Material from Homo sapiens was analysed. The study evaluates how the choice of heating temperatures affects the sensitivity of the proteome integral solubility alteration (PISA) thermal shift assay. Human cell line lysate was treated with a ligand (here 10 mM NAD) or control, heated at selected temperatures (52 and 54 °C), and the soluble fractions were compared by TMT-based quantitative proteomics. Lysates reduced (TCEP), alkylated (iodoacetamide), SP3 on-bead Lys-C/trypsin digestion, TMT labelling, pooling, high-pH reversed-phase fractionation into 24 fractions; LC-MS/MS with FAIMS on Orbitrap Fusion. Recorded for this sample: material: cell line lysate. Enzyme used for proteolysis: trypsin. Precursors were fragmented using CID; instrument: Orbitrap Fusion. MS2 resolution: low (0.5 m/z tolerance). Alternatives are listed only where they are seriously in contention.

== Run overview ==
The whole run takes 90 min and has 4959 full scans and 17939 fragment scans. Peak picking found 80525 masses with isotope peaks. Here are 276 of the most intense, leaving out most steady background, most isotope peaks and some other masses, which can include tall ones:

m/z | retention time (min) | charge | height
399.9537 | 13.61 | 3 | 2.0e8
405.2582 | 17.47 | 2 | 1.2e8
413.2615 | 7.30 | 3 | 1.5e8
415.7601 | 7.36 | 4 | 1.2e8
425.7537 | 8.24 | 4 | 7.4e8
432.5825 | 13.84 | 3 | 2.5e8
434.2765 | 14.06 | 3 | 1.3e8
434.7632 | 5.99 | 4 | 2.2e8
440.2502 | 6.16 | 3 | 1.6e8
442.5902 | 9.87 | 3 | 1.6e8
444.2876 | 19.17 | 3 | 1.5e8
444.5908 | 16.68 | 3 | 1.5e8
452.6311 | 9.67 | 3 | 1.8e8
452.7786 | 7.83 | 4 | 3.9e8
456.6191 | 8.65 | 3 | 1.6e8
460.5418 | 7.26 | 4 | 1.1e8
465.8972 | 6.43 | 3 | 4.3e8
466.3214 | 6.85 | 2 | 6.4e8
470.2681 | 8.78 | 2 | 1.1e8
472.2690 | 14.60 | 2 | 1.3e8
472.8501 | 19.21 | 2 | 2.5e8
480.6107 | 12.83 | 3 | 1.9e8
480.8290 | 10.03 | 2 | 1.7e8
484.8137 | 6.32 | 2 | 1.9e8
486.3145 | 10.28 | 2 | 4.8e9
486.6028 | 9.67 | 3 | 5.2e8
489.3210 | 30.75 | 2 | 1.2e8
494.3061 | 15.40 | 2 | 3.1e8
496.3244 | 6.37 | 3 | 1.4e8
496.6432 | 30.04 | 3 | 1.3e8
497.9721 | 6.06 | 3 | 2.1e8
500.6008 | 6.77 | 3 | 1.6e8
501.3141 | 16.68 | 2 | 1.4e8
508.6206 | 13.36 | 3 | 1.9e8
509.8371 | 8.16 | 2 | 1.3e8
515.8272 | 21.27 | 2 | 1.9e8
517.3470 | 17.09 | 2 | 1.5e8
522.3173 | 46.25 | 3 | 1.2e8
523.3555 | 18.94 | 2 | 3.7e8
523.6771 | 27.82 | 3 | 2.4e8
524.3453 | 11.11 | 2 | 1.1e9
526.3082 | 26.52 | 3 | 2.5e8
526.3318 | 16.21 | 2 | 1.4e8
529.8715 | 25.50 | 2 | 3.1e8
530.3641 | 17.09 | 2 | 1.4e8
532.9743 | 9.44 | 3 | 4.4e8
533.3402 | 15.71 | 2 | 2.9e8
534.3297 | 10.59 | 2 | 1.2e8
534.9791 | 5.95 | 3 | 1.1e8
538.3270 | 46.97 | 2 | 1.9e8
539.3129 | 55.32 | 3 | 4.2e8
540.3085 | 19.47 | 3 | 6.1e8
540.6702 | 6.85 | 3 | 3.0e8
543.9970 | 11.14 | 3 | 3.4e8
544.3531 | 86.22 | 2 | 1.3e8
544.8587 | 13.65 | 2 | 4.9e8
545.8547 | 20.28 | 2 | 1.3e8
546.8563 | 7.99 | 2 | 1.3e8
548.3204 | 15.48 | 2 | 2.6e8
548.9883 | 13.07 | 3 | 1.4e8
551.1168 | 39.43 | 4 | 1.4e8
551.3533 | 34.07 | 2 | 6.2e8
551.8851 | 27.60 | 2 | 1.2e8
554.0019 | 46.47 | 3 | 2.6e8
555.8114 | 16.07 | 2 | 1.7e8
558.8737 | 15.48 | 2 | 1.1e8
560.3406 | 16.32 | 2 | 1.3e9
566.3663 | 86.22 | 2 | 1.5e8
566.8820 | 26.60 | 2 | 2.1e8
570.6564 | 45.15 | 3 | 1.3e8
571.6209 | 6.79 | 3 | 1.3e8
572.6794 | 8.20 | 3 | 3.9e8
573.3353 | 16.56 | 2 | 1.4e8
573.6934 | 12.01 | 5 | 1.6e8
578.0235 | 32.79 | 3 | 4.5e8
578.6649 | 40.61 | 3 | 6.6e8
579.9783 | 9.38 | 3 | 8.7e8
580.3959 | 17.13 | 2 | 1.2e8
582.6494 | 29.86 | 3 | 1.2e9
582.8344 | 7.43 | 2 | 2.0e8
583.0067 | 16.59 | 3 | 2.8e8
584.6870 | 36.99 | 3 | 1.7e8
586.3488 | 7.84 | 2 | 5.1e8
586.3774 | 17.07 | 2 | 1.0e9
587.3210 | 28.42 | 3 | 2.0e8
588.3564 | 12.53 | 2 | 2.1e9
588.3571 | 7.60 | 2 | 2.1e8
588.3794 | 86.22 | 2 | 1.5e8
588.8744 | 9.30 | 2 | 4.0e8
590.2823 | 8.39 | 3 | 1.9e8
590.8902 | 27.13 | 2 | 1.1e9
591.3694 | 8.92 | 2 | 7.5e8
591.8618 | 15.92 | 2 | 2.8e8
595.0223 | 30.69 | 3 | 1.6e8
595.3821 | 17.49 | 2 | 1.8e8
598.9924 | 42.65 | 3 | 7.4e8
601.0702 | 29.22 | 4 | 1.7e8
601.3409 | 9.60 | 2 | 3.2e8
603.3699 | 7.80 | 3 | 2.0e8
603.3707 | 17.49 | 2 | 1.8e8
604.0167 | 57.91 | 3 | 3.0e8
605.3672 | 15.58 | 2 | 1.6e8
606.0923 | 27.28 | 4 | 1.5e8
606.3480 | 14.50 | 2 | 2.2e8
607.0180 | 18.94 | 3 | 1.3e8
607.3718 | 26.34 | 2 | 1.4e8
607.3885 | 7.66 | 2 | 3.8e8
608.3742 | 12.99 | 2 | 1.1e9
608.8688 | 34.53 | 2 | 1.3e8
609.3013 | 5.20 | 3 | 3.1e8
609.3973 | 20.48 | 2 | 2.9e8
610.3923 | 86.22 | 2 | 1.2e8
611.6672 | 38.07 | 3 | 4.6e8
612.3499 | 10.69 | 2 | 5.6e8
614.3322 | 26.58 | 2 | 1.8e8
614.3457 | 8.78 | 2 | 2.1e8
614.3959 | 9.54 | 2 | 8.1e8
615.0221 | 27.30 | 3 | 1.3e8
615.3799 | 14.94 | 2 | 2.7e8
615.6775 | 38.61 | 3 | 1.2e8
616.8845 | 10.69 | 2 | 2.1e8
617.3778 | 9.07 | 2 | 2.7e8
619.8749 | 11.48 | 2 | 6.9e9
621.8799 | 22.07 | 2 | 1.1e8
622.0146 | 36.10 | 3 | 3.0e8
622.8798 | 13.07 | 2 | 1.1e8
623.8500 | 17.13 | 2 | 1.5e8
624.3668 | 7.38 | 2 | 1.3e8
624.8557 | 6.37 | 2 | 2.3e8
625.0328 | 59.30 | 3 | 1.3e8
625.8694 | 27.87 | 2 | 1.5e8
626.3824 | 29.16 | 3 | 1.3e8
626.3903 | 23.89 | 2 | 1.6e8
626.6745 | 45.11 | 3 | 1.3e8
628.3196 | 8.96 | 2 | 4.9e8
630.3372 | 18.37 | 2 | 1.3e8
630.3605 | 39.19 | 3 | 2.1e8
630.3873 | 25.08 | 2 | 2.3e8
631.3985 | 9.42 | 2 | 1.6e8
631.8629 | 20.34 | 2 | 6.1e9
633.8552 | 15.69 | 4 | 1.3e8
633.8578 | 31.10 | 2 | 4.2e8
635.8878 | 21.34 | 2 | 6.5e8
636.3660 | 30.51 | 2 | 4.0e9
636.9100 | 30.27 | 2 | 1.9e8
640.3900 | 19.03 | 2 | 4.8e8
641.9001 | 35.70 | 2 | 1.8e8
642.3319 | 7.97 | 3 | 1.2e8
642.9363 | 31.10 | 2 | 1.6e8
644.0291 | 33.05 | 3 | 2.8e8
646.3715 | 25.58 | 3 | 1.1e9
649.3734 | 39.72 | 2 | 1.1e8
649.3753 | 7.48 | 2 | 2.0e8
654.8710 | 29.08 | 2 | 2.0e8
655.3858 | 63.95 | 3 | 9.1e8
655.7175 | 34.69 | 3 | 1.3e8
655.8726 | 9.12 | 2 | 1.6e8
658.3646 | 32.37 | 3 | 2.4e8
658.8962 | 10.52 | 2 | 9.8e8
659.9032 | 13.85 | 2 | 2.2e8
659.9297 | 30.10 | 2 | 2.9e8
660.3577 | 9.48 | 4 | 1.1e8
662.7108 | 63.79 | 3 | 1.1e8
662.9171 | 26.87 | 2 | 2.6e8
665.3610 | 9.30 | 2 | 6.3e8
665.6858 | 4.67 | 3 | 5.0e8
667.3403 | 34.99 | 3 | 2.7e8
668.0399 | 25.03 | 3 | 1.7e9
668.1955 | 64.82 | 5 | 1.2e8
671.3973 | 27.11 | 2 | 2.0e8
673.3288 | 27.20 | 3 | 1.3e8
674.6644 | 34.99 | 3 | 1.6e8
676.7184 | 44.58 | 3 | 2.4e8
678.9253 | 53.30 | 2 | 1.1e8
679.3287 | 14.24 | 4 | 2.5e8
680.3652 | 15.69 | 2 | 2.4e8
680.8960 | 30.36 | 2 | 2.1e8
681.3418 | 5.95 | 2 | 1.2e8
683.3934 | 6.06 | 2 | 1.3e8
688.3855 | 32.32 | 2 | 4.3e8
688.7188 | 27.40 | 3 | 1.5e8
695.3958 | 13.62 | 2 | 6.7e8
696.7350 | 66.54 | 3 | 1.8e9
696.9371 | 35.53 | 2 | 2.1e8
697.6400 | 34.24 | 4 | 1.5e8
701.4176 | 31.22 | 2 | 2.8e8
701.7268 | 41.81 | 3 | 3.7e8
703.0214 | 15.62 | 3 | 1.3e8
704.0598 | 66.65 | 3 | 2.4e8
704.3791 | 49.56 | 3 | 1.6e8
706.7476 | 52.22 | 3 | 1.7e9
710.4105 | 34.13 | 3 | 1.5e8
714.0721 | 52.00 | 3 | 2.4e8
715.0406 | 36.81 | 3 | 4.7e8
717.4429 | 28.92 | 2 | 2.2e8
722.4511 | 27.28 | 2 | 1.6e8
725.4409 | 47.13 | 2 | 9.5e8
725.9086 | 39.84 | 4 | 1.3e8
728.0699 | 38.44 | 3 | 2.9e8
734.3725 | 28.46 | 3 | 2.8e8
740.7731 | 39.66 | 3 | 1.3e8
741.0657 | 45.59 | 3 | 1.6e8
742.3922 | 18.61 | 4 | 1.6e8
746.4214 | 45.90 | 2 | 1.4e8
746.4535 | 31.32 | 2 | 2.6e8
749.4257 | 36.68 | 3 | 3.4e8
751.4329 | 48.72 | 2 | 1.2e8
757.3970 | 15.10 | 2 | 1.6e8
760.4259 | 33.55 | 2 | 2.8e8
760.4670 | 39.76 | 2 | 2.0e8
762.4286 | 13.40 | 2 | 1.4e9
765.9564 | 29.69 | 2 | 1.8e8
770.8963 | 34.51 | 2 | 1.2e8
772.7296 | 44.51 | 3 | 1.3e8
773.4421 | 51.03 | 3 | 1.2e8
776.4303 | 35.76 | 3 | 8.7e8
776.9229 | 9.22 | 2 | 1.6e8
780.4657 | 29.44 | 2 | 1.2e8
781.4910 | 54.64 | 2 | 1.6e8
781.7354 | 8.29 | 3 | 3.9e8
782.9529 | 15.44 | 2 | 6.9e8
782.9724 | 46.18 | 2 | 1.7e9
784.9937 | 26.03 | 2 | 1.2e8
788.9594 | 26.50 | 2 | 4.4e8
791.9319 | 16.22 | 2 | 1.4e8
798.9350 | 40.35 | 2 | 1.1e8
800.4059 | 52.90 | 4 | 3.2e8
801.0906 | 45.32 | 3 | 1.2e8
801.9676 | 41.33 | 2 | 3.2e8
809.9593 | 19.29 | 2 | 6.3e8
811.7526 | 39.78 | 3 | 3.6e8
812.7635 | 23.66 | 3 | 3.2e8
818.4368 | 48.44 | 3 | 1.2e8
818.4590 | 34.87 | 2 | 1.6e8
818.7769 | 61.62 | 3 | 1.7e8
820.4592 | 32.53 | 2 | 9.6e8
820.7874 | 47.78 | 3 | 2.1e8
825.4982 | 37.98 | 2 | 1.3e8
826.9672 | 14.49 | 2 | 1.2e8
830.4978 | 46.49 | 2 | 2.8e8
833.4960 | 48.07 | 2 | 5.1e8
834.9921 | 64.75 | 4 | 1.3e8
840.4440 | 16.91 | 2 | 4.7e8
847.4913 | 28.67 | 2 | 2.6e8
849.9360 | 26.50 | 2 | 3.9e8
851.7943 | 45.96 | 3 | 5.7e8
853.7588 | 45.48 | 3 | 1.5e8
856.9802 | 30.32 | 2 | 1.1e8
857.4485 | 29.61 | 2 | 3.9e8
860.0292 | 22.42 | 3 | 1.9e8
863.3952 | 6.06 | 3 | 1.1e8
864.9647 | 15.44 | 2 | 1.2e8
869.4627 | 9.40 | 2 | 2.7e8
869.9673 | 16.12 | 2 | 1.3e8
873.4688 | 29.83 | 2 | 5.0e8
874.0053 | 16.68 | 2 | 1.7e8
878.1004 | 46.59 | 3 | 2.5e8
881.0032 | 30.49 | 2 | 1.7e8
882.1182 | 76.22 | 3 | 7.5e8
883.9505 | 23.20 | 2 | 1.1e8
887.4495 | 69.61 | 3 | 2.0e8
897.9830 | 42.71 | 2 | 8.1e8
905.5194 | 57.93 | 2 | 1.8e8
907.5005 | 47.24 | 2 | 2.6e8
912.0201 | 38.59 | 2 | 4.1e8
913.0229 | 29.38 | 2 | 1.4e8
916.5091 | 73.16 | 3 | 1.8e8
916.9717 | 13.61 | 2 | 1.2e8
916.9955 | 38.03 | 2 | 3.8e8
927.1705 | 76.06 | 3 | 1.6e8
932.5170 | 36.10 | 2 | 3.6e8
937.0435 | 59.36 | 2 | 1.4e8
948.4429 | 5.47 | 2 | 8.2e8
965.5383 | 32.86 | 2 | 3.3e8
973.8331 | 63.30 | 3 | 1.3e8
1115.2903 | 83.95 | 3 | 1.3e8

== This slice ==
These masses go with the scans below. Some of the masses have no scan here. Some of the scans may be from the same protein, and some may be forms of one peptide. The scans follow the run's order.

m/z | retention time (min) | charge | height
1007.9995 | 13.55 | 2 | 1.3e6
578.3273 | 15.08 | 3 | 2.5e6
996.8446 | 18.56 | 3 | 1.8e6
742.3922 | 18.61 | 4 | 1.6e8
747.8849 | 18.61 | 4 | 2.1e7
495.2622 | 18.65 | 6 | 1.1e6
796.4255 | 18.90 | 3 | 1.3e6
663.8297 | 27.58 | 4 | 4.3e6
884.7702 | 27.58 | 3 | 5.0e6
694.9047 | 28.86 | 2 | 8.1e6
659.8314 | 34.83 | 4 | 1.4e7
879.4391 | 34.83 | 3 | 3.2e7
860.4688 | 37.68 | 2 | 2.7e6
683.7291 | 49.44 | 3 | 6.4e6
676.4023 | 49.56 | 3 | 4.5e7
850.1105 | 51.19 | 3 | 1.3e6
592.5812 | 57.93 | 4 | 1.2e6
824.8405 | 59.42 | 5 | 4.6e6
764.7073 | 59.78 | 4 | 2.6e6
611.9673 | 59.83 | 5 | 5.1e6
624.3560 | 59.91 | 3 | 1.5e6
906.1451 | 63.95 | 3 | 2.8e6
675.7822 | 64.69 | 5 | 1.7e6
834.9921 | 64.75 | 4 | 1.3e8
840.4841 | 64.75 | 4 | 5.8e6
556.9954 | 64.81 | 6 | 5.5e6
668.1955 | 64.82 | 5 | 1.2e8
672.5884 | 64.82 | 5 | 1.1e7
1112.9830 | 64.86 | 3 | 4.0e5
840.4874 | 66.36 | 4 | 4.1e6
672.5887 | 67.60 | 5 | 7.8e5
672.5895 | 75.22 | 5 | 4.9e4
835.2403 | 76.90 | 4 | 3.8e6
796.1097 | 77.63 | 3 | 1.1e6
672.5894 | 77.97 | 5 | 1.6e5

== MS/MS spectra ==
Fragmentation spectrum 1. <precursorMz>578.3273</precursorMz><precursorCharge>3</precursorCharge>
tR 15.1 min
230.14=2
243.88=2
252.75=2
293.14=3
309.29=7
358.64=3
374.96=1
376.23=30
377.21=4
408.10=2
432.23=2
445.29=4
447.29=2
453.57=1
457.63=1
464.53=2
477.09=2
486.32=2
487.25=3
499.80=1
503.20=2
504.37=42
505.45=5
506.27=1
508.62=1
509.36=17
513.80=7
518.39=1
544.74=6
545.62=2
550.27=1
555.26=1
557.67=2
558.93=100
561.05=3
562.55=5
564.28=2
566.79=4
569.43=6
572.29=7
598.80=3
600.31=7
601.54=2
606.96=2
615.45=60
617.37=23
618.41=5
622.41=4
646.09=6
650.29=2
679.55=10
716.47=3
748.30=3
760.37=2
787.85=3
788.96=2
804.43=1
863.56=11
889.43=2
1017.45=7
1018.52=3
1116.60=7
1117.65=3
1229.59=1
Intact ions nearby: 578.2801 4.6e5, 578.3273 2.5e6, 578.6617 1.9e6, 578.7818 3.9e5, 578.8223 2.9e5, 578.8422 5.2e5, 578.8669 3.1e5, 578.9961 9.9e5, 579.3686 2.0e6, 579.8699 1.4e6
Best hit: (tmt)-QLEC(cam)EQVLQK(tmt)
Match probability: 99%
Assignments:
mz,ion
309.29,y3²⁺
358.64,y4²⁺
376.23,y1
377.21,y1+i
445.29,b5²⁺
504.37,y2
505.45,y2+i
509.36,b6²⁺
558.93,b7²⁺
615.45,b8²⁺
617.37,y3
618.41,y3+i
679.55,b9²⁺ or y9-H2O²⁺
716.47,y4
889.43,b5
1017.45,b6
1018.52,b6+i
1229.59,b8

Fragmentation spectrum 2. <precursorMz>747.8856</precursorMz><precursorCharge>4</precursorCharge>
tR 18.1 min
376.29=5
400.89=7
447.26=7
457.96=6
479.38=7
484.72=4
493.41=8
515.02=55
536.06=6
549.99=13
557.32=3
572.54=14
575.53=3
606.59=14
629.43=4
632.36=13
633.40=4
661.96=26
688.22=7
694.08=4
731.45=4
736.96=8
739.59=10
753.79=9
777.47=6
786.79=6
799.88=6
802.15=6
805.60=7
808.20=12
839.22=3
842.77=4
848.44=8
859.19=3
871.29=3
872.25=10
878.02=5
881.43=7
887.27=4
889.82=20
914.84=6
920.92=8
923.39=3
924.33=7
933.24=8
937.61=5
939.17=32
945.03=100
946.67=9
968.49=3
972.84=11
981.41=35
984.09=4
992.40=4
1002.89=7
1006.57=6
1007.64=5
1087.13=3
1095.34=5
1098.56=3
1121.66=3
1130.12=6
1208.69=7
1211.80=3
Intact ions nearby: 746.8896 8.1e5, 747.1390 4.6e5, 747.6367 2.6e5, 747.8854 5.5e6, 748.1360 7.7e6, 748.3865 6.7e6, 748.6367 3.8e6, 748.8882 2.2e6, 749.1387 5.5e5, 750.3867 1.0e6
Best hit: (tmt)-TSRPENAIIYNNNEDFQVGQAK(tmt) and a sodium ion in place of a proton (+21.982 Da), position not fixed by the fragments
Match probability: 90%
Assignments:
mz,ion
376.29,y1
447.26,y2
549.99,b8²⁺
572.54,y8²⁺
606.59,b9²⁺
632.36,y4
633.40,y4+i
731.45,y5
802.15,b12²⁺
808.20,y12²⁺
889.82,y13²⁺
968.49,b7-NH3
1006.57,y7
1098.56,b8
1211.80,b9

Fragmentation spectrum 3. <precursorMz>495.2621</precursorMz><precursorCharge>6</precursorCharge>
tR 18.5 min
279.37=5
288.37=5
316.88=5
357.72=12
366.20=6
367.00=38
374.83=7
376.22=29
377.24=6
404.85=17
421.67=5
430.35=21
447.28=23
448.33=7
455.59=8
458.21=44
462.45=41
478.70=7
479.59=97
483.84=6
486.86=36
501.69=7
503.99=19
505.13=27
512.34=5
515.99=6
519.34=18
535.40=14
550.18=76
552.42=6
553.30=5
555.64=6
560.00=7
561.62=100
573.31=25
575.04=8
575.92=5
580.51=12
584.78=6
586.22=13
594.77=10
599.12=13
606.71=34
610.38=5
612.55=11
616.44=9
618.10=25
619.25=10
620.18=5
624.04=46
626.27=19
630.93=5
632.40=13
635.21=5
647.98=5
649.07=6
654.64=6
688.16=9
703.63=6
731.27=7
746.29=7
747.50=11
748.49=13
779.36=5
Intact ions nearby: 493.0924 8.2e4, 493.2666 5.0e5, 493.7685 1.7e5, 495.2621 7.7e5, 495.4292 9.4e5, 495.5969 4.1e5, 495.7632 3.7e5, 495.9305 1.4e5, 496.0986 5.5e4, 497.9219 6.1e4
Compared with scan 2, this peptide measures about 21.98 Da lighter. The peaks in common include scan 2's b8²⁺, b9²⁺, y1, y2 and y4. Moved by the same mass, divided by the ion's charge: scan 2's y8²⁺ to 561.62.
Best hit: (tmt)-TSRPENAIIYNNNEDFQVGQAK(tmt)
Match probability: 99%
Assignments:
mz,ion
376.22,y1
377.24,y1+i
430.35,y6²⁺ or y2-NH3
447.28,y2
448.33,y2+i
458.21,b6²⁺
503.99,y7²⁺
550.18,b8²⁺
561.62,y8²⁺
606.71,b9²⁺
632.40,y4
688.16,b10²⁺

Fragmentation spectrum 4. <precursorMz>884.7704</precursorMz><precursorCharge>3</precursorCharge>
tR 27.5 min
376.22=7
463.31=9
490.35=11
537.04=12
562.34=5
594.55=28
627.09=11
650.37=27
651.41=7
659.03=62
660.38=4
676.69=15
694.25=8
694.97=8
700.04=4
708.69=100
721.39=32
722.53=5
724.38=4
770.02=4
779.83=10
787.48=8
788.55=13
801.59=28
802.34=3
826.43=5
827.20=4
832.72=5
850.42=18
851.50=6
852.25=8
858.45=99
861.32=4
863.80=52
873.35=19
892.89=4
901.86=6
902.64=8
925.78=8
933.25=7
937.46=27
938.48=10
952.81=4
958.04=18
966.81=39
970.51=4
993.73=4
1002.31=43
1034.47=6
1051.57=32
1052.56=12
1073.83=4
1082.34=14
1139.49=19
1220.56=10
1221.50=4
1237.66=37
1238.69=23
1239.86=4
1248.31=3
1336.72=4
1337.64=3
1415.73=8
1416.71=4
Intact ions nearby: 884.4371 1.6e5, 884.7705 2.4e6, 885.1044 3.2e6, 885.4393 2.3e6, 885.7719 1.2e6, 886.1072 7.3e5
Best hit: (tmt)-VLM(ox)AQHFDEVWNSEAC(cam)NK(tmt)
Match probability: 99%
Assignments:
mz,ion
376.22,y1
463.31,b6²⁺
490.35,y2
537.04,b7²⁺
594.55,b8²⁺
650.37,y3
651.41,y3+i
659.03,b9²⁺
660.38,b4
708.69,b10²⁺
721.39,y4
722.53,y4+i
724.38,y10-H2O²⁺
788.55,b5
801.59,b11²⁺
850.42,y5
851.50,y5+i
858.45,b12²⁺
937.46,y6
938.48,y6+i
966.81,b14²⁺
1002.31,b15²⁺
1034.47,y7-NH3
1051.57,y7
1052.56,y7+i
1082.34,b16²⁺
1139.49,b17²⁺
1220.56,y8-NH3
1221.50,y8-NH3+i
1237.66,y8
1238.69,y8+i
1336.72,y9
1337.64,y9+i
1415.73,b10
1416.71,b10+i

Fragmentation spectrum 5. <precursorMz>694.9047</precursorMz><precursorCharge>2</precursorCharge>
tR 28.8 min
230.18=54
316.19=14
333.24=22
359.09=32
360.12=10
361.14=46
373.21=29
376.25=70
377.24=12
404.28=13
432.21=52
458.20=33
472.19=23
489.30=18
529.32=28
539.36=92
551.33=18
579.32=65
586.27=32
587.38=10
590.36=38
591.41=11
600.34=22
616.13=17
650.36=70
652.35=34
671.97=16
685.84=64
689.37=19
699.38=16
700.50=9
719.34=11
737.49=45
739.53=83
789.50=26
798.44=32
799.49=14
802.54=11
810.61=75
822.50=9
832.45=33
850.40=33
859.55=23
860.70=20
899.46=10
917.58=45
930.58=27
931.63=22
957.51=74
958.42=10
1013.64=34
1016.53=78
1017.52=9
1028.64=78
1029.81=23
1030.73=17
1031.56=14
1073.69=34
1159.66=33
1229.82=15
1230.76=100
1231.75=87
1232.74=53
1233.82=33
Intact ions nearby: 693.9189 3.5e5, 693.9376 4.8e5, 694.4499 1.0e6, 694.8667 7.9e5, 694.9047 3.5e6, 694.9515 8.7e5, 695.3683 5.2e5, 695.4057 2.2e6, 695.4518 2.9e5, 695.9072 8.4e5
Best hit: (tmt)-MAFASIYK(tmt)
Match probability: 99%
Assignments:
mz,ion
333.24,a1
361.14,b1
376.25,y1
377.24,y1+i
404.28,a2
432.21,b2
539.36,y2
551.33,a3
579.32,b3
650.36,b4
652.35,y3
685.84,precursor-H2O²⁺
719.34,b5-H2O
737.49,b5
739.53,y4
810.61,y5
822.50,a6
832.45,b6-H2O
850.40,b6
957.51,y6
958.42,y6+i
1013.64,b7
1028.64,y7
1029.81,y7+i

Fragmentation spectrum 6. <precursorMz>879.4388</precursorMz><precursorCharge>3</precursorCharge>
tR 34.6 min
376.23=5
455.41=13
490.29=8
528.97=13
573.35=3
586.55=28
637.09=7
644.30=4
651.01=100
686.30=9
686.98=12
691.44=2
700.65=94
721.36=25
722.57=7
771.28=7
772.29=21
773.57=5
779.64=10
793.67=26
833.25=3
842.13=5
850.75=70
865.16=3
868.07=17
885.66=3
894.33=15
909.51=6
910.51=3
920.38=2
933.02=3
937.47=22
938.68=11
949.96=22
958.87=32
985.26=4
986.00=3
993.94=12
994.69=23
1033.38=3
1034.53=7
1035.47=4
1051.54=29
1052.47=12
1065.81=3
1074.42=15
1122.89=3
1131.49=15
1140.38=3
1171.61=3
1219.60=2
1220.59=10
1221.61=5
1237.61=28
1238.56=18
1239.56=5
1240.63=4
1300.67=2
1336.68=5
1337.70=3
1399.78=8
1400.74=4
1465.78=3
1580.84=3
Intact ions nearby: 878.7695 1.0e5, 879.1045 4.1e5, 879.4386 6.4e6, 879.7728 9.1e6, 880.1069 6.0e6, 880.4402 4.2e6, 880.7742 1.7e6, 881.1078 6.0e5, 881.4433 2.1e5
Relative to scan 4, the neutral mass is about 15.99 Da lighter. Shared peaks include that scan's y1, y2, y4, y6, y7, y8 and y9. Shifted by that mass, divided by the ion's charge: that scan's b4 to 644.30, b6²⁺ to 455.41, b7²⁺ to 528.97, b8²⁺ to 586.55, b9²⁺ to 651.01.
Best hit: (tmt)-VLMAQHFDEVWNSEAC(cam)NK(tmt)
Match probability: 99%
Assignments:
mz,ion
376.23,y1
455.41,b6²⁺
490.29,y2
528.97,b7²⁺
573.35,b3
586.55,b8²⁺
644.30,b4
651.01,b9²⁺
691.44,b10-H2O²⁺
700.65,b10²⁺
721.36,y4
793.67,b11²⁺
850.75,b12²⁺
894.33,b13²⁺
909.51,b6
910.51,b6+i
920.38,y6-NH3
933.02,y13²⁺
937.47,y6
958.87,b14²⁺
993.94,b15²⁺
1034.53,y7-NH3
1035.47,y7-NH3+i
1051.54,y7
1052.47,y7+i
1074.42,b16²⁺
1131.49,b17²⁺
1171.61,b8
1219.60,y8-H2O
1220.59,y8-NH3
1221.61,y8-NH3+i
1237.61,y8
1238.56,y8+i
1300.67,b9
1336.68,y9
1337.70,y9+i
1399.78,b10
1400.74,b10+i
1465.78,y10
1580.84,y11

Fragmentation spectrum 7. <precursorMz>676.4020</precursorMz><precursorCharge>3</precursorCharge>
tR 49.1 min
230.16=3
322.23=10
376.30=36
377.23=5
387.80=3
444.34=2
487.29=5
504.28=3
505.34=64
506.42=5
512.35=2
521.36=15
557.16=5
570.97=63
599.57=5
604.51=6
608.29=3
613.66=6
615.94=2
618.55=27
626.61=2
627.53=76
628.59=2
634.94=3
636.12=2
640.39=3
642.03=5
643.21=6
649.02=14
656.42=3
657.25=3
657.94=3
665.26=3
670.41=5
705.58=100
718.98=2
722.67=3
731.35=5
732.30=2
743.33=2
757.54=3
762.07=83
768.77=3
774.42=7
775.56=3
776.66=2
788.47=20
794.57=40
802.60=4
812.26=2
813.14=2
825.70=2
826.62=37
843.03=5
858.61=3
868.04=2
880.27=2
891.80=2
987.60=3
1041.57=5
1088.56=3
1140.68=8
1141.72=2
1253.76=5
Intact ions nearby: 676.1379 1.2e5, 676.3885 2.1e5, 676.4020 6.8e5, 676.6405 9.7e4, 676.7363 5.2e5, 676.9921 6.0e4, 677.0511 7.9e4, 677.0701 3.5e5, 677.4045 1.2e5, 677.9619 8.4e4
Best hit: (tmt)-LNQNLNDVLVGLEK(tmt)
Match probability: 99%
Assignments:
mz,ion
376.30,y1
377.23,y1+i
387.80,y5²⁺
444.34,y6²⁺
487.29,y2-H2O
505.34,y2
506.42,y2+i
512.35,b7-H2O²⁺
521.36,b7²⁺
570.97,b8²⁺
608.29,y9²⁺
618.55,y3 or b9-H2O²⁺
627.53,b9²⁺
705.58,b11²⁺
757.54,y5-NH3
762.07,b12²⁺
774.42,y5
775.56,y5+i
794.57,b5-H2O
826.62,b13²⁺
843.03,y13²⁺
1041.57,b7
1140.68,b8
1141.72,b8+i
1253.76,b9

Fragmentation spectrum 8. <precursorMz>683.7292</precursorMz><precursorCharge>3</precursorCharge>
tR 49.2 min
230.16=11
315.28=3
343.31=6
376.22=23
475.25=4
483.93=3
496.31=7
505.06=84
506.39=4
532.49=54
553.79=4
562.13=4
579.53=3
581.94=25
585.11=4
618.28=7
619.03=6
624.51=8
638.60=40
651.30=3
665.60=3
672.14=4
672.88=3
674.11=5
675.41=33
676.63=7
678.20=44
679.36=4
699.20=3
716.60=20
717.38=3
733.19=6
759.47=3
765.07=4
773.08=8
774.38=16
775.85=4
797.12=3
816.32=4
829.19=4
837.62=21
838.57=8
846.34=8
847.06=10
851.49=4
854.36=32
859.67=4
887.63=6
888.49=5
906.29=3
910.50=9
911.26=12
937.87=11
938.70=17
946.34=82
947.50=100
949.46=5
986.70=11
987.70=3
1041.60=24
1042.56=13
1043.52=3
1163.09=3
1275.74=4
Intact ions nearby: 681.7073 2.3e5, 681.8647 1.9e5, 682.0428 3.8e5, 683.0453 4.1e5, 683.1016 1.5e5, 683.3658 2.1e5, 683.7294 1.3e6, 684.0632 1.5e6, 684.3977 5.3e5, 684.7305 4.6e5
Relative to scan 7, the neutral mass is about 21.98 Da heavier. Recurring here: that scan's y1, y2 and y5. Moved by the same mass, divided by the ion's charge: scan 7's b7²⁺ to 532.49, b8²⁺ to 581.94, b9 to 1275.74, b9²⁺ to 638.60, b11²⁺ to 716.60.
Best hit: (tmt)-LNQNLNDVLVGLEK(tmt) + a sodium ion in place of a proton (+21.982 Da) (site open)
Match probability: 90%
Assignments:
mz,ion
315.28,a1
343.31,b1
376.22,y1
505.06,y2
532.49,b7²⁺
581.94,b8²⁺
585.11,b3
618.28,y3
638.60,b9²⁺
675.41,y4
699.20,b4
716.60,b11²⁺
773.08,b12²⁺
774.38,y5
797.12,y12²⁺
837.62,b13²⁺
854.36,y13²⁺
887.63,y6
888.49,y6+i
986.70,y7
987.70,y7+i
1275.74,b9

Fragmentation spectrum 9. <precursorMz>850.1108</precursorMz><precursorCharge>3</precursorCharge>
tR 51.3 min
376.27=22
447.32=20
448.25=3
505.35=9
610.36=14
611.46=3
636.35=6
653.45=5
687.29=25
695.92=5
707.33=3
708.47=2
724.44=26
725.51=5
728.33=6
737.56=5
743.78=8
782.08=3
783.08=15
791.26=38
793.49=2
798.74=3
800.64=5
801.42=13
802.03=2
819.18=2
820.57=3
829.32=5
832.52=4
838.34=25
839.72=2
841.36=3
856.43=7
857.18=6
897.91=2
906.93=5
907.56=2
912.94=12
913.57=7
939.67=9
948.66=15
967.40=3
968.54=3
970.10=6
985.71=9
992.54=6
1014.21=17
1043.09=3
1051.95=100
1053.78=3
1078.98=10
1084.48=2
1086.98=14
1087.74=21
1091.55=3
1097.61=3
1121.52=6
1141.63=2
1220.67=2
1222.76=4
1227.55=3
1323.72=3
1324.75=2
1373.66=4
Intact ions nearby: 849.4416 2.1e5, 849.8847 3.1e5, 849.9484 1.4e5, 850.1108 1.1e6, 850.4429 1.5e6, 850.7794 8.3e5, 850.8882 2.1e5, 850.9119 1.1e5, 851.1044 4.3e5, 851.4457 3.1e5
Best hit: (tmt)-AQWITYETTQEMLNYAK(tmt)
Match probability: 99%
Assignments:
mz,ion
376.27,y1
447.32,y2
448.25,y2+i
610.36,y3
611.46,y3+i
724.44,y4
725.51,y4+i
728.33,b4
791.26,b11²⁺
801.42,a5
856.43,b12²⁺
912.94,b13²⁺
967.40,y14²⁺
968.54,y6
970.10,b14²⁺
992.54,b6
1051.95,b15²⁺
1086.98,b16²⁺
1097.61,y7
1121.52,b7
1222.76,b8
1323.72,b9
1324.75,b9+i

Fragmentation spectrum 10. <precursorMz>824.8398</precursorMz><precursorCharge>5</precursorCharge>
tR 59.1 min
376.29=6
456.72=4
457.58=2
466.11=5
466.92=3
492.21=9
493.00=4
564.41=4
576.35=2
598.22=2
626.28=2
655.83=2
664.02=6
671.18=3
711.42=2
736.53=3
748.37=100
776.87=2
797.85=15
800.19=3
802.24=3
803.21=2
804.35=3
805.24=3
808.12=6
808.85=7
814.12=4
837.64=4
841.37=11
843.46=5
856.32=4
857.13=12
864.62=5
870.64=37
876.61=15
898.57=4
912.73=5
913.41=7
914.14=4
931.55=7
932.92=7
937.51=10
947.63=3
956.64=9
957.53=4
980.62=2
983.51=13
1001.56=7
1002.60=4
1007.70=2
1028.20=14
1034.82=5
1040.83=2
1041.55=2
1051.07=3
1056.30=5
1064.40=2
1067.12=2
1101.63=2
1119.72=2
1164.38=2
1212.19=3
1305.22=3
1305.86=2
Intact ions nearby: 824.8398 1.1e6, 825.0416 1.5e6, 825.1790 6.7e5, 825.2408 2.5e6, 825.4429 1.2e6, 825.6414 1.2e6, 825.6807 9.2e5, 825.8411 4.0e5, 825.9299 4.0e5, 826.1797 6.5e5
Best hit: (tmt)-GDTPASATAPTEAAQIISAAGDTLSVPAPAVQPEESLK(tmt)
Match probability: 90%
Assignments:
mz,ion
376.29,y1
576.35,y3
748.37,y12²⁺
797.85,y13²⁺
841.37,y14²⁺
931.55,y6
956.64,b18²⁺
983.51,b9-H2O or b19-H2O²⁺
1001.56,b9
1002.60,b9+i

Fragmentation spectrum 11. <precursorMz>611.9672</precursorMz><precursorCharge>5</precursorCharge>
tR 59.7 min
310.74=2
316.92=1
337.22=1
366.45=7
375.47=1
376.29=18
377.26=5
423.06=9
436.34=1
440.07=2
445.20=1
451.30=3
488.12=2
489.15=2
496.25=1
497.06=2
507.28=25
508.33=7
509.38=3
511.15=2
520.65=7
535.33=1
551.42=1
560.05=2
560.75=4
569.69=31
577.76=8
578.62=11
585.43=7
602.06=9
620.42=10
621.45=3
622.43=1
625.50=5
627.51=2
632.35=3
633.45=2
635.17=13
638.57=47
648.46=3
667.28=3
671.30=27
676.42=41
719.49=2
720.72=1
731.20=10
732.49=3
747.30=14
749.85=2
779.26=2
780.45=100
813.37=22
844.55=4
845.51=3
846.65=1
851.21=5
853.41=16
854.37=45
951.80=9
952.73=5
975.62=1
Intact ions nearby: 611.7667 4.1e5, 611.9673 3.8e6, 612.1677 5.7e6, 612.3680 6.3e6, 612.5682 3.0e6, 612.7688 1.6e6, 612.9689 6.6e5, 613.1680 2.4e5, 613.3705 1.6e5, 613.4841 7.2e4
Best hit: (tmt)-HLAPPGLHPVPGGVFPVPPAAVVLMK(tmt)
Match probability: 90%
Assignments:
mz,ion
310.74,y3²⁺
376.29,y1
377.26,y1+i
507.28,y2
508.33,y2+i
569.69,b15³⁺
602.06,b16³⁺
620.42,y3
621.45,y3+i
627.51,y10²⁺
648.46,b4
676.42,y11²⁺
719.49,y4
780.45,b14²⁺
853.41,b15²⁺
951.80,b17²⁺

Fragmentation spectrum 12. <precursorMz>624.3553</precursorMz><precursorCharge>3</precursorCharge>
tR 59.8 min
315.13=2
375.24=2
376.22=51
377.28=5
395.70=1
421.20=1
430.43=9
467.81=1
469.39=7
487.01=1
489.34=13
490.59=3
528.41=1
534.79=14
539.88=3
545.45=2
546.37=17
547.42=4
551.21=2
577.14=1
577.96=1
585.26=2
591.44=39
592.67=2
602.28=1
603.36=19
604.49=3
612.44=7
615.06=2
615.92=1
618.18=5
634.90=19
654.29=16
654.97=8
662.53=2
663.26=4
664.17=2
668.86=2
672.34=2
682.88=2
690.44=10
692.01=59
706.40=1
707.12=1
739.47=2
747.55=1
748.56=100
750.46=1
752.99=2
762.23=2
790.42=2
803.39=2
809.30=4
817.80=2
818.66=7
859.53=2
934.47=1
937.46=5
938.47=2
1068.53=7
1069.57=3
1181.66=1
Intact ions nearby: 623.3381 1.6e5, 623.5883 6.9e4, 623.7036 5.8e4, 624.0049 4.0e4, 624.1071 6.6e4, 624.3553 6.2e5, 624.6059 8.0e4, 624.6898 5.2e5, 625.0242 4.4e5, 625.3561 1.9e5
Best hit: (tmt)-GFENLFMLSGGLK(tmt)
Match probability: 99%
Assignments:
mz,ion
376.22,y1
377.28,y1+i
469.39,b6²⁺
489.34,y2
534.79,b7²⁺
546.37,y3
547.42,y3+i
591.44,b8²⁺
603.36,y4
604.49,y4+i
634.90,b9²⁺
654.29,b10-H2O²⁺
654.97,y10²⁺
663.26,b10²⁺
690.44,y5
692.01,b11²⁺
748.56,b12²⁺
790.42,b5
937.46,b6
938.47,b6+i
1068.53,b7
1069.57,b7+i

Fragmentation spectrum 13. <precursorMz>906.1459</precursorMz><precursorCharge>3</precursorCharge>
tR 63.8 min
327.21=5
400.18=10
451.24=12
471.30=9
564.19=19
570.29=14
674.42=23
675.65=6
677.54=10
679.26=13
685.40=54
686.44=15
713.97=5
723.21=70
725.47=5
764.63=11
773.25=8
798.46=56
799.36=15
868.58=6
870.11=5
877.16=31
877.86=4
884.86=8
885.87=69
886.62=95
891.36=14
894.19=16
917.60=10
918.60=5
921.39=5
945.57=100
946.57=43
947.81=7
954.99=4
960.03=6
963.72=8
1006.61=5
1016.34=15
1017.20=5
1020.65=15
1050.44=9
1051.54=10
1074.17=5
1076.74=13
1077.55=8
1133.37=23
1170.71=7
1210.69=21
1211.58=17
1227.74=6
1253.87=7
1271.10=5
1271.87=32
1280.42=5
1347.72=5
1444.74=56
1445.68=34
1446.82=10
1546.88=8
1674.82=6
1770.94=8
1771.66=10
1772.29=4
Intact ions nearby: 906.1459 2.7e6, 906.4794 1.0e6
Best hit: (tmt)-AVAVDLFPQTPHC(cam)EMLILFER via the M+1 peak
Match probability: 99%
Assignments:
mz,ion
400.18,b2
451.24,y3
471.30,b3
564.19,y4
570.29,b4
674.42,y10²⁺
677.54,y5
685.40,b5
686.44,b5+i
713.97,y11-H2O²⁺
723.21,y11²⁺
764.63,y12-H2O²⁺
798.46,b6
799.36,b6+i
877.16,y14-H2O²⁺
885.87,y14²⁺
917.60,a7
921.39,y7
945.57,b7
946.57,b7+i
963.72,b15²⁺
1016.34,y16²⁺
1050.44,y8
1076.74,b17²⁺
1133.37,b18²⁺
1170.71,b9
1210.69,y9
1211.58,y9+i
1271.10,b20²⁺
1347.72,y10
1444.74,y11
1445.68,y11+i
1770.94,y14

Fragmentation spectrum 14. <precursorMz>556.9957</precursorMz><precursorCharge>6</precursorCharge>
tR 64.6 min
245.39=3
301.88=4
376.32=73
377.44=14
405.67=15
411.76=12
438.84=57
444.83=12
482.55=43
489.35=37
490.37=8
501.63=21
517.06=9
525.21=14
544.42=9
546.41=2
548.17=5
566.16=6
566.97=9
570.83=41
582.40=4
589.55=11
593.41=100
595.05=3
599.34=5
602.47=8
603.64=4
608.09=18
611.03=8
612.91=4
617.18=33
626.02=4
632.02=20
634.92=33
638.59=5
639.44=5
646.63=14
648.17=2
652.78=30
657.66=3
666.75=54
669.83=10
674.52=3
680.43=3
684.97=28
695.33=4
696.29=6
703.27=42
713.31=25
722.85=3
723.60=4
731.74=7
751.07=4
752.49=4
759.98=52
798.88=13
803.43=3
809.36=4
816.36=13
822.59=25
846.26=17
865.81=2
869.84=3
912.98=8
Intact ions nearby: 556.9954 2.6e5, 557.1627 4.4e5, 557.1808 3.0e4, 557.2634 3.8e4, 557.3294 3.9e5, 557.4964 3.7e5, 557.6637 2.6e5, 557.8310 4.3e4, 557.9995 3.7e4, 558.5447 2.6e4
Best hit: (tmt)-SK(tmt)DDQVTVIGAGVTLHEALAAAELLK(tmt)
Match probability: 98%
Assignments:
mz,ion
376.32,y1
377.44,y1+i
489.35,y2
490.37,y2+i
517.06,b5²⁺
602.47,y3
603.64,y3+i
617.18,b7²⁺
632.02,y17³⁺
666.75,b8²⁺
674.52,b2

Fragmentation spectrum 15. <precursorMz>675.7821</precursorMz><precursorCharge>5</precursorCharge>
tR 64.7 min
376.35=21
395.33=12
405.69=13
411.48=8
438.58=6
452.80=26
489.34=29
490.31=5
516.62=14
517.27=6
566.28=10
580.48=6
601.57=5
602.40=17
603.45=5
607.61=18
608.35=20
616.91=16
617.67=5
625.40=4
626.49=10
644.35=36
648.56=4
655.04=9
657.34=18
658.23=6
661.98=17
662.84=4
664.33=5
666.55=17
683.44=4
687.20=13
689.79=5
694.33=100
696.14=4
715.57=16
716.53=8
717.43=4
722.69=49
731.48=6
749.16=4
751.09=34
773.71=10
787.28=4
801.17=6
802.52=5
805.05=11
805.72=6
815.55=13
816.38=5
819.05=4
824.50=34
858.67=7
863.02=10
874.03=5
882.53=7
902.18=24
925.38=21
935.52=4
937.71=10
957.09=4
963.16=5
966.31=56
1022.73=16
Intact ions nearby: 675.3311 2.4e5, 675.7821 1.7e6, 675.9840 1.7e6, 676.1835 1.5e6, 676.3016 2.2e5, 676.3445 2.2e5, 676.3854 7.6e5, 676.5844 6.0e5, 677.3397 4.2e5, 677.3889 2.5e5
Compared with scan 14, this peptide measures about 37.94 Da heavier. The peaks in common include that scan's b7²⁺, b8²⁺, y1, y2 and y3. Moved by the same mass, divided by the ion's charge: that scan's y17³⁺ to 644.35.
Best hit: (tmt)-SK(tmt)DDQVTVIGAGVTLHEALAAAELLK(tmt) and a calcium ion in place of two protons (+37.947 Da), position not fixed by the fragments
Match probability: 90%
Assignments:
mz,ion
376.35,y1
395.33,b3²⁺
452.80,b4²⁺
489.34,y2
490.31,y2+i
566.28,b6²⁺
602.40,y3
603.45,y3+i
616.91,b7²⁺
644.35,y17³⁺
657.34,b2-NH3 or b8-H2O²⁺
666.55,b8²⁺
694.33,b16³⁺
722.69,b9²⁺
731.48,y4
773.71,y12²⁺ or b18³⁺
802.52,y5
863.02,y23³⁺
902.18,y15²⁺
925.38,b23³⁺
937.71,y16²⁺
966.31,y17²⁺
1022.73,y18²⁺

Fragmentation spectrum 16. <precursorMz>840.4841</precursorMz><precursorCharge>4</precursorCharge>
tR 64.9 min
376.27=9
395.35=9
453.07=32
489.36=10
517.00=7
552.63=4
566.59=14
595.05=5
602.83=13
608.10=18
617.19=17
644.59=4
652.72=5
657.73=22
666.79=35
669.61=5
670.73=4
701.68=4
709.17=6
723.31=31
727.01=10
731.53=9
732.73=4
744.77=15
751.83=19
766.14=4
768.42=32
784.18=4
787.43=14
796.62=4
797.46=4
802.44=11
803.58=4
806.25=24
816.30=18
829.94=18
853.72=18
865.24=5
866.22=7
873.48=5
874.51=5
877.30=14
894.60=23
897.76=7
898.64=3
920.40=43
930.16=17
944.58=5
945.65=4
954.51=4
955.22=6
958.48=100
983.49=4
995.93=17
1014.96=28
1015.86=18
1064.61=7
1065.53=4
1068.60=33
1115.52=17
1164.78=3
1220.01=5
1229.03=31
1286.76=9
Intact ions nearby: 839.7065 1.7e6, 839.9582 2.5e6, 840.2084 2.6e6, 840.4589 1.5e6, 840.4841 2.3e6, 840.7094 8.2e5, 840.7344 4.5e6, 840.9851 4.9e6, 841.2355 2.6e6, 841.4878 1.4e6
Relative to scan 14, the neutral mass is about 21.98 Da heavier. The peaks in common include that scan's b5²⁺, b7²⁺, b8²⁺, y1 and y2.
Best hit: (tmt)-SK(tmt)DDQVTVIGAGVTLHEALAAAELLK(tmt) and a sodium ion in place of a proton (+21.982 Da), position not fixed by the fragments
Match probability: 90%
Assignments:
mz,ion
376.27,y1
395.35,b3²⁺
453.07,b4²⁺
489.36,y2
517.00,b5²⁺
566.59,b6²⁺
617.19,b7²⁺
666.79,b8²⁺
723.31,b9²⁺
731.53,y4
744.77,b17³⁺
751.83,b10²⁺
768.42,b18³⁺
787.43,b11²⁺
802.44,y5
803.58,y5+i
816.30,y13²⁺
865.24,b13²⁺
873.48,y6
944.58,y7
958.48,y17²⁺
1014.96,y18²⁺ or y25³⁺

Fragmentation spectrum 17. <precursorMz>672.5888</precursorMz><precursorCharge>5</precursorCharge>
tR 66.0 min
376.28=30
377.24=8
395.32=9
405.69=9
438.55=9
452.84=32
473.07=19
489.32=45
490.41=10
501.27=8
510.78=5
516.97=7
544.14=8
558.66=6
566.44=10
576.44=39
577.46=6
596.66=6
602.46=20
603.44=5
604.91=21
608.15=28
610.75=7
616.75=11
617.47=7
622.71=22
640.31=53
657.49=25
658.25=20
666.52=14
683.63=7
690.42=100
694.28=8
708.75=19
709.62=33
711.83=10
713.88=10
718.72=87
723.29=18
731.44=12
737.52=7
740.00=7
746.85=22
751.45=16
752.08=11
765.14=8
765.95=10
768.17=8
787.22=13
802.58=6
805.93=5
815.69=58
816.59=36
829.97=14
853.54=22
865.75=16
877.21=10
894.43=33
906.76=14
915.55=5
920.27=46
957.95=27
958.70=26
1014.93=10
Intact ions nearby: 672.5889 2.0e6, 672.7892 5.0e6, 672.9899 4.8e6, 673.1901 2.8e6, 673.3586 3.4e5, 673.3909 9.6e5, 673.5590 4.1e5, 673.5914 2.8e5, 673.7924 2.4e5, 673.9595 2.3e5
The same neutral mass as scan 16, at another charge. Shared peaks include scan 16's b6²⁺, b8²⁺, b10²⁺, b11²⁺, y1, y2, y4 and y5.
Best hit: (tmt)-SK(tmt)DDQVTVIGAGVTLHEALAAAELLK(tmt) with a sodium ion in place of a proton (+21.982 Da); the site is not settled
Match probability: 90%
Assignments:
mz,ion
376.28,y1
377.24,y1+i
395.32,b3²⁺
452.84,b4²⁺
489.32,y2
490.41,y2+i
516.97,b5²⁺
566.44,b6²⁺
602.46,y3
603.44,y3+i
640.31,y10²⁺
657.49,b2-NH3 or b8-H2O²⁺
666.52,b8²⁺
694.28,b16³⁺
731.44,y4
751.45,b10²⁺
787.22,b11²⁺
802.58,y5
815.69,b12²⁺ or y13²⁺
865.75,y14²⁺
894.43,y15²⁺
906.76,b14-H2O²⁺
915.55,b14²⁺
957.95,y17²⁺ or b24³⁺
1014.93,y18²⁺ or y25³⁺

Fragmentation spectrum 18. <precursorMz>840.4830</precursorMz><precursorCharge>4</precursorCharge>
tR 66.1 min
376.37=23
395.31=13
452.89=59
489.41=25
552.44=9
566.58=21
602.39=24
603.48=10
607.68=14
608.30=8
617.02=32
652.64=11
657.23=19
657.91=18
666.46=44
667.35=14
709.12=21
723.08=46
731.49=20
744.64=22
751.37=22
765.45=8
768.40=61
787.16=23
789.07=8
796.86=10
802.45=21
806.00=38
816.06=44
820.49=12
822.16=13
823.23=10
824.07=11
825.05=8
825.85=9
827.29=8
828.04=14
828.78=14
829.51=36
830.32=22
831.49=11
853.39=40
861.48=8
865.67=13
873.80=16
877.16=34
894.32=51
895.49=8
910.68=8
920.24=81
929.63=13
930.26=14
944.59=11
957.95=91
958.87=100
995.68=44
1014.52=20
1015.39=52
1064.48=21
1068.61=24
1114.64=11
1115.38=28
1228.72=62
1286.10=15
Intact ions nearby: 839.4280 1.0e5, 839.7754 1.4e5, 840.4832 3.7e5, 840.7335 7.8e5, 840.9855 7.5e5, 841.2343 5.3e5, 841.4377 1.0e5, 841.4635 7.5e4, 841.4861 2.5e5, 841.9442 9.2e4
Same precursor as scan 16. The peaks in common include scan 16's b18³⁺, y1, y2, y4, y5, y6, y7 and y13²⁺.
Best hit: (tmt)-SK(tmt)DDQVTVIGAGVTLHEALAAAELLK(tmt) plus a sodium ion in place of a proton (+21.982 Da), site not determined
Match probability: 90%
Assignments:
mz,ion
376.37,y1
395.31,b3²⁺
452.89,b4²⁺
489.41,y2
566.58,b6²⁺
602.39,y3
603.48,y3+i
617.02,b7²⁺
666.46,b8²⁺
709.12,y11²⁺
723.08,b9²⁺
731.49,y4
744.64,b17³⁺
751.37,b10²⁺
765.45,y12²⁺
768.40,b18³⁺
787.16,b11²⁺
802.45,y5
806.00,b19³⁺
816.06,y13²⁺
829.51,b20³⁺
853.39,b21³⁺
873.80,y6
877.16,b22³⁺
894.32,y15²⁺
920.24,b23³⁺
929.63,y16²⁺
944.59,y7
957.95,y17²⁺ or b24³⁺
995.68,b25³⁺
1014.52,b5-H2O or y18²⁺
1064.48,y19²⁺
1114.64,y20²⁺ or b6-NH3
1286.10,y23²⁺

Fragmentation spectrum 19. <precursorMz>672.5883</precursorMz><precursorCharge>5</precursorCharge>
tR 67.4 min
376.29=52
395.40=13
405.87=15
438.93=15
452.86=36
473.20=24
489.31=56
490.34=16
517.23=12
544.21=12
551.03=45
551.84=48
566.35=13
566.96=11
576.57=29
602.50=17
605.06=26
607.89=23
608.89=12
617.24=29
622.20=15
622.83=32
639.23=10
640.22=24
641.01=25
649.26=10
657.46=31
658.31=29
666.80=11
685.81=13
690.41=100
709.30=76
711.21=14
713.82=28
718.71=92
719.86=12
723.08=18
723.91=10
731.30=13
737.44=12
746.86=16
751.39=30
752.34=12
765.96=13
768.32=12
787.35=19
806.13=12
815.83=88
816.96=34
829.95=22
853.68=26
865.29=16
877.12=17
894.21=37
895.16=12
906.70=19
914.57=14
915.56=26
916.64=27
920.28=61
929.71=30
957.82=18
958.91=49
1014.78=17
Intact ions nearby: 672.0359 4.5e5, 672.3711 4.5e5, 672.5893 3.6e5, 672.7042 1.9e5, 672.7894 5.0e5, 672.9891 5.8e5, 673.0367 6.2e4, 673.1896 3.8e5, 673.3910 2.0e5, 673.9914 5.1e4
Same neutral mass as scan 16, at another charge, but 3 min later. The peaks in common include that scan's b3²⁺, b4²⁺, b6²⁺, b9²⁺, b10²⁺, y1, y2 and y4.
Best hit: (tmt)-SK(tmt)DDQVTVIGAGVTLHEALAAAELLK(tmt) plus a sodium ion in place of a proton (+21.982 Da), site not determined
Match probability: 90%
Assignments:
mz,ion
376.29,y1
395.40,b3²⁺
452.86,b4²⁺
489.31,y2
490.34,y2+i
566.35,b6²⁺
602.50,y3
723.08,b9²⁺
731.30,y4
751.39,b10²⁺
815.83,y13²⁺ or b12²⁺
894.21,y15²⁺
915.56,b14²⁺
929.71,y16²⁺
1014.78,y18²⁺

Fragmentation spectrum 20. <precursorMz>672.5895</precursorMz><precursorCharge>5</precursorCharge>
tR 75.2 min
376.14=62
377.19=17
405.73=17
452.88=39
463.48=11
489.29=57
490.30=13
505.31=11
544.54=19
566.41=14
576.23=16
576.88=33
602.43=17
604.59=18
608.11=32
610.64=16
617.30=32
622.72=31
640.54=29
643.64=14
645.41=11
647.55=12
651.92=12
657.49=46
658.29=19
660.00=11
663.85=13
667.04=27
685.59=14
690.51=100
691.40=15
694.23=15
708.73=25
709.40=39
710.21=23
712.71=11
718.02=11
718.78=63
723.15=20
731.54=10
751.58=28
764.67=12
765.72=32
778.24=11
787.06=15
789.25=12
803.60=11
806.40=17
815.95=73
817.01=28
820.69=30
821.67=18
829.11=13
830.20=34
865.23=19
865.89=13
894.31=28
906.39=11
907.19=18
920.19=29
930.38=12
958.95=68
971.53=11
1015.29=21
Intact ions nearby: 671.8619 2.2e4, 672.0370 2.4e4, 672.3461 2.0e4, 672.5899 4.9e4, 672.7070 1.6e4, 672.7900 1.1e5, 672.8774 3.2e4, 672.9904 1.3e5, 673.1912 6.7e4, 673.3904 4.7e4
The same precursor as scan 17, but 9 min later. A modification may sit on another residue here, which would move the fragments between the two sites. The peaks in common include scan 17's b6²⁺, b10²⁺, b11²⁺, y1, y2, y3, y10²⁺ and y15²⁺.
Best hit: (tmt)-SK(tmt)DDQVTVIGAGVTLHEALAAAELLK(tmt) with a sodium ion in place of a proton (+21.982 Da) (unlocalised)
Match probability: 90%
Assignments:
mz,ion
376.14,y1
377.19,y1+i
452.88,b4²⁺
489.29,y2
490.30,y2+i
566.41,b6²⁺
602.43,y3
640.54,y10²⁺
723.15,b9²⁺
751.58,b10²⁺
765.72,y12²⁺
787.06,b11²⁺
815.95,y13²⁺
865.23,b13²⁺
894.31,y15²⁺

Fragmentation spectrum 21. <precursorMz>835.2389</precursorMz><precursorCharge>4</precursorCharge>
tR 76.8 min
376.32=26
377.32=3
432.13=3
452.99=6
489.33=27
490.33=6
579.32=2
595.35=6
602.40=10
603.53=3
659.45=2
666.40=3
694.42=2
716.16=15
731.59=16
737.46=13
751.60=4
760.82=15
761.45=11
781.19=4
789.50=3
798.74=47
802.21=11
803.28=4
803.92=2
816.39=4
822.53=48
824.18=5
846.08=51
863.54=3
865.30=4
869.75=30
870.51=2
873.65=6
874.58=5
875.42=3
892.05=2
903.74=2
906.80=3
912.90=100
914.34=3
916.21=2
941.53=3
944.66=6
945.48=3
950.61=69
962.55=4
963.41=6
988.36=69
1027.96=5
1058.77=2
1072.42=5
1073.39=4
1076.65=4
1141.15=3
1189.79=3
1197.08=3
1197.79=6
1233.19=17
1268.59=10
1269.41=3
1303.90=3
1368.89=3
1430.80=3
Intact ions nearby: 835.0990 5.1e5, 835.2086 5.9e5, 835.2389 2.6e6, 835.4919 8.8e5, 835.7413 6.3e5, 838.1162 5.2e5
Best hit: (tmt)-SK(tmt)DDQVTVIGAGVTLHEALAAAELLK(tmt) via the M+1 peak
Match probability: 65%
Not ruled out: (tmt)-SK(tmt)DDQ(deam)VTVIGAGVTLHEALAAAELLK(tmt) (prob. 5%)
The extra dalton could be deamidation or an isotope peak.
Assignments (best match):
mz,ion
376.32,y1
377.32,y1+i
452.99,b4²⁺
489.33,y2
490.33,y2+i
602.40,y3
603.53,y3+i
731.59,y4
737.46,b17³⁺
751.60,b10²⁺
760.82,b18³⁺
761.45,a3
789.50,b3
798.74,b19³⁺
822.53,b20³⁺
846.08,b21³⁺
865.30,b13²⁺
869.75,b22³⁺
873.65,y6
912.90,b23³⁺
944.66,y7
945.48,y7+i
950.61,b24³⁺
988.36,b25³⁺
1233.19,b20²⁺
1268.59,b21²⁺

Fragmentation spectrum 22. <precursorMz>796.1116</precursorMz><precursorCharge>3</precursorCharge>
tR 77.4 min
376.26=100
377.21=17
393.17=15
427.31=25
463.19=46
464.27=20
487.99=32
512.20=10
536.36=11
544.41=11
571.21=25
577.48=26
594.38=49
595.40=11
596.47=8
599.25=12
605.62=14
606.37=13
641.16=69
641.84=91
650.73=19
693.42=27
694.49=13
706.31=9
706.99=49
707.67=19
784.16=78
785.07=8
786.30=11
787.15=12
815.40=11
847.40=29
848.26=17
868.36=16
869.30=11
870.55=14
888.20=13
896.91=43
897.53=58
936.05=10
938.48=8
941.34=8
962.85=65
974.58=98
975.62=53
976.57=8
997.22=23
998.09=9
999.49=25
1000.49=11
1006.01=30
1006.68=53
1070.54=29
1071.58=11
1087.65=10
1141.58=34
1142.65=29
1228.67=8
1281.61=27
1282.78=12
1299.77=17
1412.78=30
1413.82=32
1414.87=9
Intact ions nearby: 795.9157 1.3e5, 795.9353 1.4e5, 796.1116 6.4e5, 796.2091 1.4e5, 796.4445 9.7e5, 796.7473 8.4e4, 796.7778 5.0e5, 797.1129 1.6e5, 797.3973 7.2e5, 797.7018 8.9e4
Best hit: (tmt)-YAIC(triox)SALAASALPALVMSK(tmt)
Match probability: 85%
Assignments:
mz,ion
376.26,y1
377.21,y1+i
393.17,b1
463.19,y2
487.99,y7²⁺
544.41,y8²⁺
577.48,b3
594.38,y3
595.40,y3+i
693.42,y4
706.99,b12²⁺
815.40,b5
847.40,b15²⁺
868.36,b6-H2O
869.30,b6-H2O+i
888.20,b16-H2O²⁺
896.91,b16²⁺
962.85,b17²⁺
974.58,y7
975.62,y7+i
999.49,b7
1000.49,b7+i
1006.01,b18²⁺
1070.54,b8
1071.58,b8+i
1087.65,y8
1141.58,b9
1142.65,b9+i
1228.67,b10
1281.61,b11-H2O
1282.78,b11-H2O+i
1299.77,y11-NH3 or b11
1412.78,b12
1413.82,b12+i

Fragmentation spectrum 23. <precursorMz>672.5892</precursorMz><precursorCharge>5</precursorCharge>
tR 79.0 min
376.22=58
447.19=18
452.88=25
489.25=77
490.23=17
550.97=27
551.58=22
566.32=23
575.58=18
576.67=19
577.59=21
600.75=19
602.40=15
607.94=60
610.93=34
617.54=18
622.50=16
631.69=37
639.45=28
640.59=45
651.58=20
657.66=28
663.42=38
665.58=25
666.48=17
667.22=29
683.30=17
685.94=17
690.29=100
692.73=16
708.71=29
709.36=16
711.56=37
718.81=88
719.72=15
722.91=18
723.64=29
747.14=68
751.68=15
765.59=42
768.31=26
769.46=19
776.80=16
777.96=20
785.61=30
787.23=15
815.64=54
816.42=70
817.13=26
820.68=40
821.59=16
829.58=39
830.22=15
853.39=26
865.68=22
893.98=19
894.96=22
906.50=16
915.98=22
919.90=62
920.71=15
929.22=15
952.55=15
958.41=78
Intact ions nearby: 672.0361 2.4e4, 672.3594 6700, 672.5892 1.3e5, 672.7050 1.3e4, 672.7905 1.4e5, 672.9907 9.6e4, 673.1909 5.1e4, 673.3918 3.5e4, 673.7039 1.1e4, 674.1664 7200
Best hit: not identified

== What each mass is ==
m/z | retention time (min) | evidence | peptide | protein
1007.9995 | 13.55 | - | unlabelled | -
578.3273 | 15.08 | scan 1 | (tmt)-QLEC(cam)EQVLQK(tmt) | TRMT2A
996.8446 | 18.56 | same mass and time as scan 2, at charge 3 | (tmt)-TSRPENAIIYNNNEDFQVGQAK(tmt) with a sodium ion in place of a proton (+21.982 Da); the site is not settled | TKT
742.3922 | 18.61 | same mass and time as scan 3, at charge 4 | (tmt)-TSRPENAIIYNNNEDFQVGQAK(tmt) | TKT
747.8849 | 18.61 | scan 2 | (tmt)-TSRPENAIIYNNNEDFQVGQAK(tmt) + a sodium ion in place of a proton (+21.982 Da) (site open) | TKT
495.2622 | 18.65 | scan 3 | (tmt)-TSRPENAIIYNNNEDFQVGQAK(tmt) | TKT
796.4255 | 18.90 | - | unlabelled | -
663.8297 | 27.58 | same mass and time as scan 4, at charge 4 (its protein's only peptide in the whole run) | (tmt)-VLM(ox)AQHFDEVWNSEAC(cam)NK(tmt) | RECQL (rests on one peptide)
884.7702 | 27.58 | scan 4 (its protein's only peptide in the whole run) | (tmt)-VLM(ox)AQHFDEVWNSEAC(cam)NK(tmt) | RECQL (rests on one peptide)
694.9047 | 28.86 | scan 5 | (tmt)-MAFASIYK(tmt) | TKT
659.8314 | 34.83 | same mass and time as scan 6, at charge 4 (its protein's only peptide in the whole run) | (tmt)-VLMAQHFDEVWNSEAC(cam)NK(tmt) | RECQL (rests on one peptide)
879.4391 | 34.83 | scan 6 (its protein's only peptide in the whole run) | (tmt)-VLMAQHFDEVWNSEAC(cam)NK(tmt) | RECQL (rests on one peptide)
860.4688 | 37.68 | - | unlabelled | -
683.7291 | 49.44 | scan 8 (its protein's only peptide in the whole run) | (tmt)-LNQNLNDVLVGLEK(tmt), carrying a sodium ion in place of a proton (+21.982 Da) at an undetermined site | BIN1 (rests on one peptide)
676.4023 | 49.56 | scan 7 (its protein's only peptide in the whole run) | (tmt)-LNQNLNDVLVGLEK(tmt) | BIN1 (rests on one peptide)
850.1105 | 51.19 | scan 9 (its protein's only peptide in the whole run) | (tmt)-AQWITYETTQEMLNYAK(tmt) | KNTC1 (rests on one peptide)
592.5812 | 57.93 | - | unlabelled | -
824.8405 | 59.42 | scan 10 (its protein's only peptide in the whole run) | (tmt)-GDTPASATAPTEAAQIISAAGDTLSVPAPAVQPEESLK(tmt) | IMMT (rests on one peptide)
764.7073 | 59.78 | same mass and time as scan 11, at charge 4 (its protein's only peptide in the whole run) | (tmt)-HLAPPGLHPVPGGVFPVPPAAVVLMK(tmt) | CSTF3 (rests on one peptide)
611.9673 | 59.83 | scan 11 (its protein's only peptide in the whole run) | (tmt)-HLAPPGLHPVPGGVFPVPPAAVVLMK(tmt) | CSTF3 (rests on one peptide)
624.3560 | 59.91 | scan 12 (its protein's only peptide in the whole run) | (tmt)-GFENLFMLSGGLK(tmt) | CEP41 (rests on one peptide)
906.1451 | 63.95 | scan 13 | (tmt)-AVAVDLFPQTPHC(cam)EMLILFER via the M+1 peak | TRMT2A
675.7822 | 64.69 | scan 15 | (tmt)-SK(tmt)DDQVTVIGAGVTLHEALAAAELLK(tmt) with a calcium ion in place of two protons (+37.947 Da) (unlocalised) | TKT
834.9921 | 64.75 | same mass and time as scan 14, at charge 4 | (tmt)-SK(tmt)DDQVTVIGAGVTLHEALAAAELLK(tmt) | TKT
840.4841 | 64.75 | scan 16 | (tmt)-SK(tmt)DDQVTVIGAGVTLHEALAAAELLK(tmt) plus a sodium ion in place of a proton (+21.982 Da), site not determined | TKT
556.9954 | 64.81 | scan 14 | (tmt)-SK(tmt)DDQVTVIGAGVTLHEALAAAELLK(tmt) | TKT
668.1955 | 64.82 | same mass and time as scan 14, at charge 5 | (tmt)-SK(tmt)DDQVTVIGAGVTLHEALAAAELLK(tmt) | TKT
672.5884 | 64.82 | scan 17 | (tmt)-SK(tmt)DDQVTVIGAGVTLHEALAAAELLK(tmt), carrying a sodium ion in place of a proton (+21.982 Da) at an undetermined site | TKT
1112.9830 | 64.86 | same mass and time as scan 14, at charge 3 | (tmt)-SK(tmt)DDQVTVIGAGVTLHEALAAAELLK(tmt) | TKT
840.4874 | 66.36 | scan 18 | (tmt)-SK(tmt)DDQVTVIGAGVTLHEALAAAELLK(tmt) with a sodium ion in place of a proton (+21.982 Da); the site is not settled | TKT
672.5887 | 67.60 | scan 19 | (tmt)-SK(tmt)DDQVTVIGAGVTLHEALAAAELLK(tmt), carrying a sodium ion in place of a proton (+21.982 Da) at an undetermined site | TKT
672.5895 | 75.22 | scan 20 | (tmt)-SK(tmt)DDQVTVIGAGVTLHEALAAAELLK(tmt) + a sodium ion in place of a proton (+21.982 Da) (site open) | TKT
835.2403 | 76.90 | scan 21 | (tmt)-SK(tmt)DDQVTVIGAGVTLHEALAAAELLK(tmt) via the M+1 peak (uncertain) | TKT, if the peptide is right
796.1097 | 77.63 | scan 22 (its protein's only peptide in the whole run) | (tmt)-YAIC(triox)SALAASALPALVMSK(tmt) | RPL4 (rests on one peptide)
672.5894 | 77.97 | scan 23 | unlabelled | -

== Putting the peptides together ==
- Scans 1 and 13: 2 peptides of tRNA (uracil-5-)-methyltransferase homolog A (TRMT2A, Q8IZ69). These scans cover residues 188-197 and 568-588 of its 625 residues.
- Scans 2, 3, 5, 14, 15, 16, 17, 18, 19 and 20: 3 peptides of Transketolase (TKT, P29401). These scans cover residues 167-174, 472-493 and 498-523 of its 623 residues. Scan 21 may belong here too.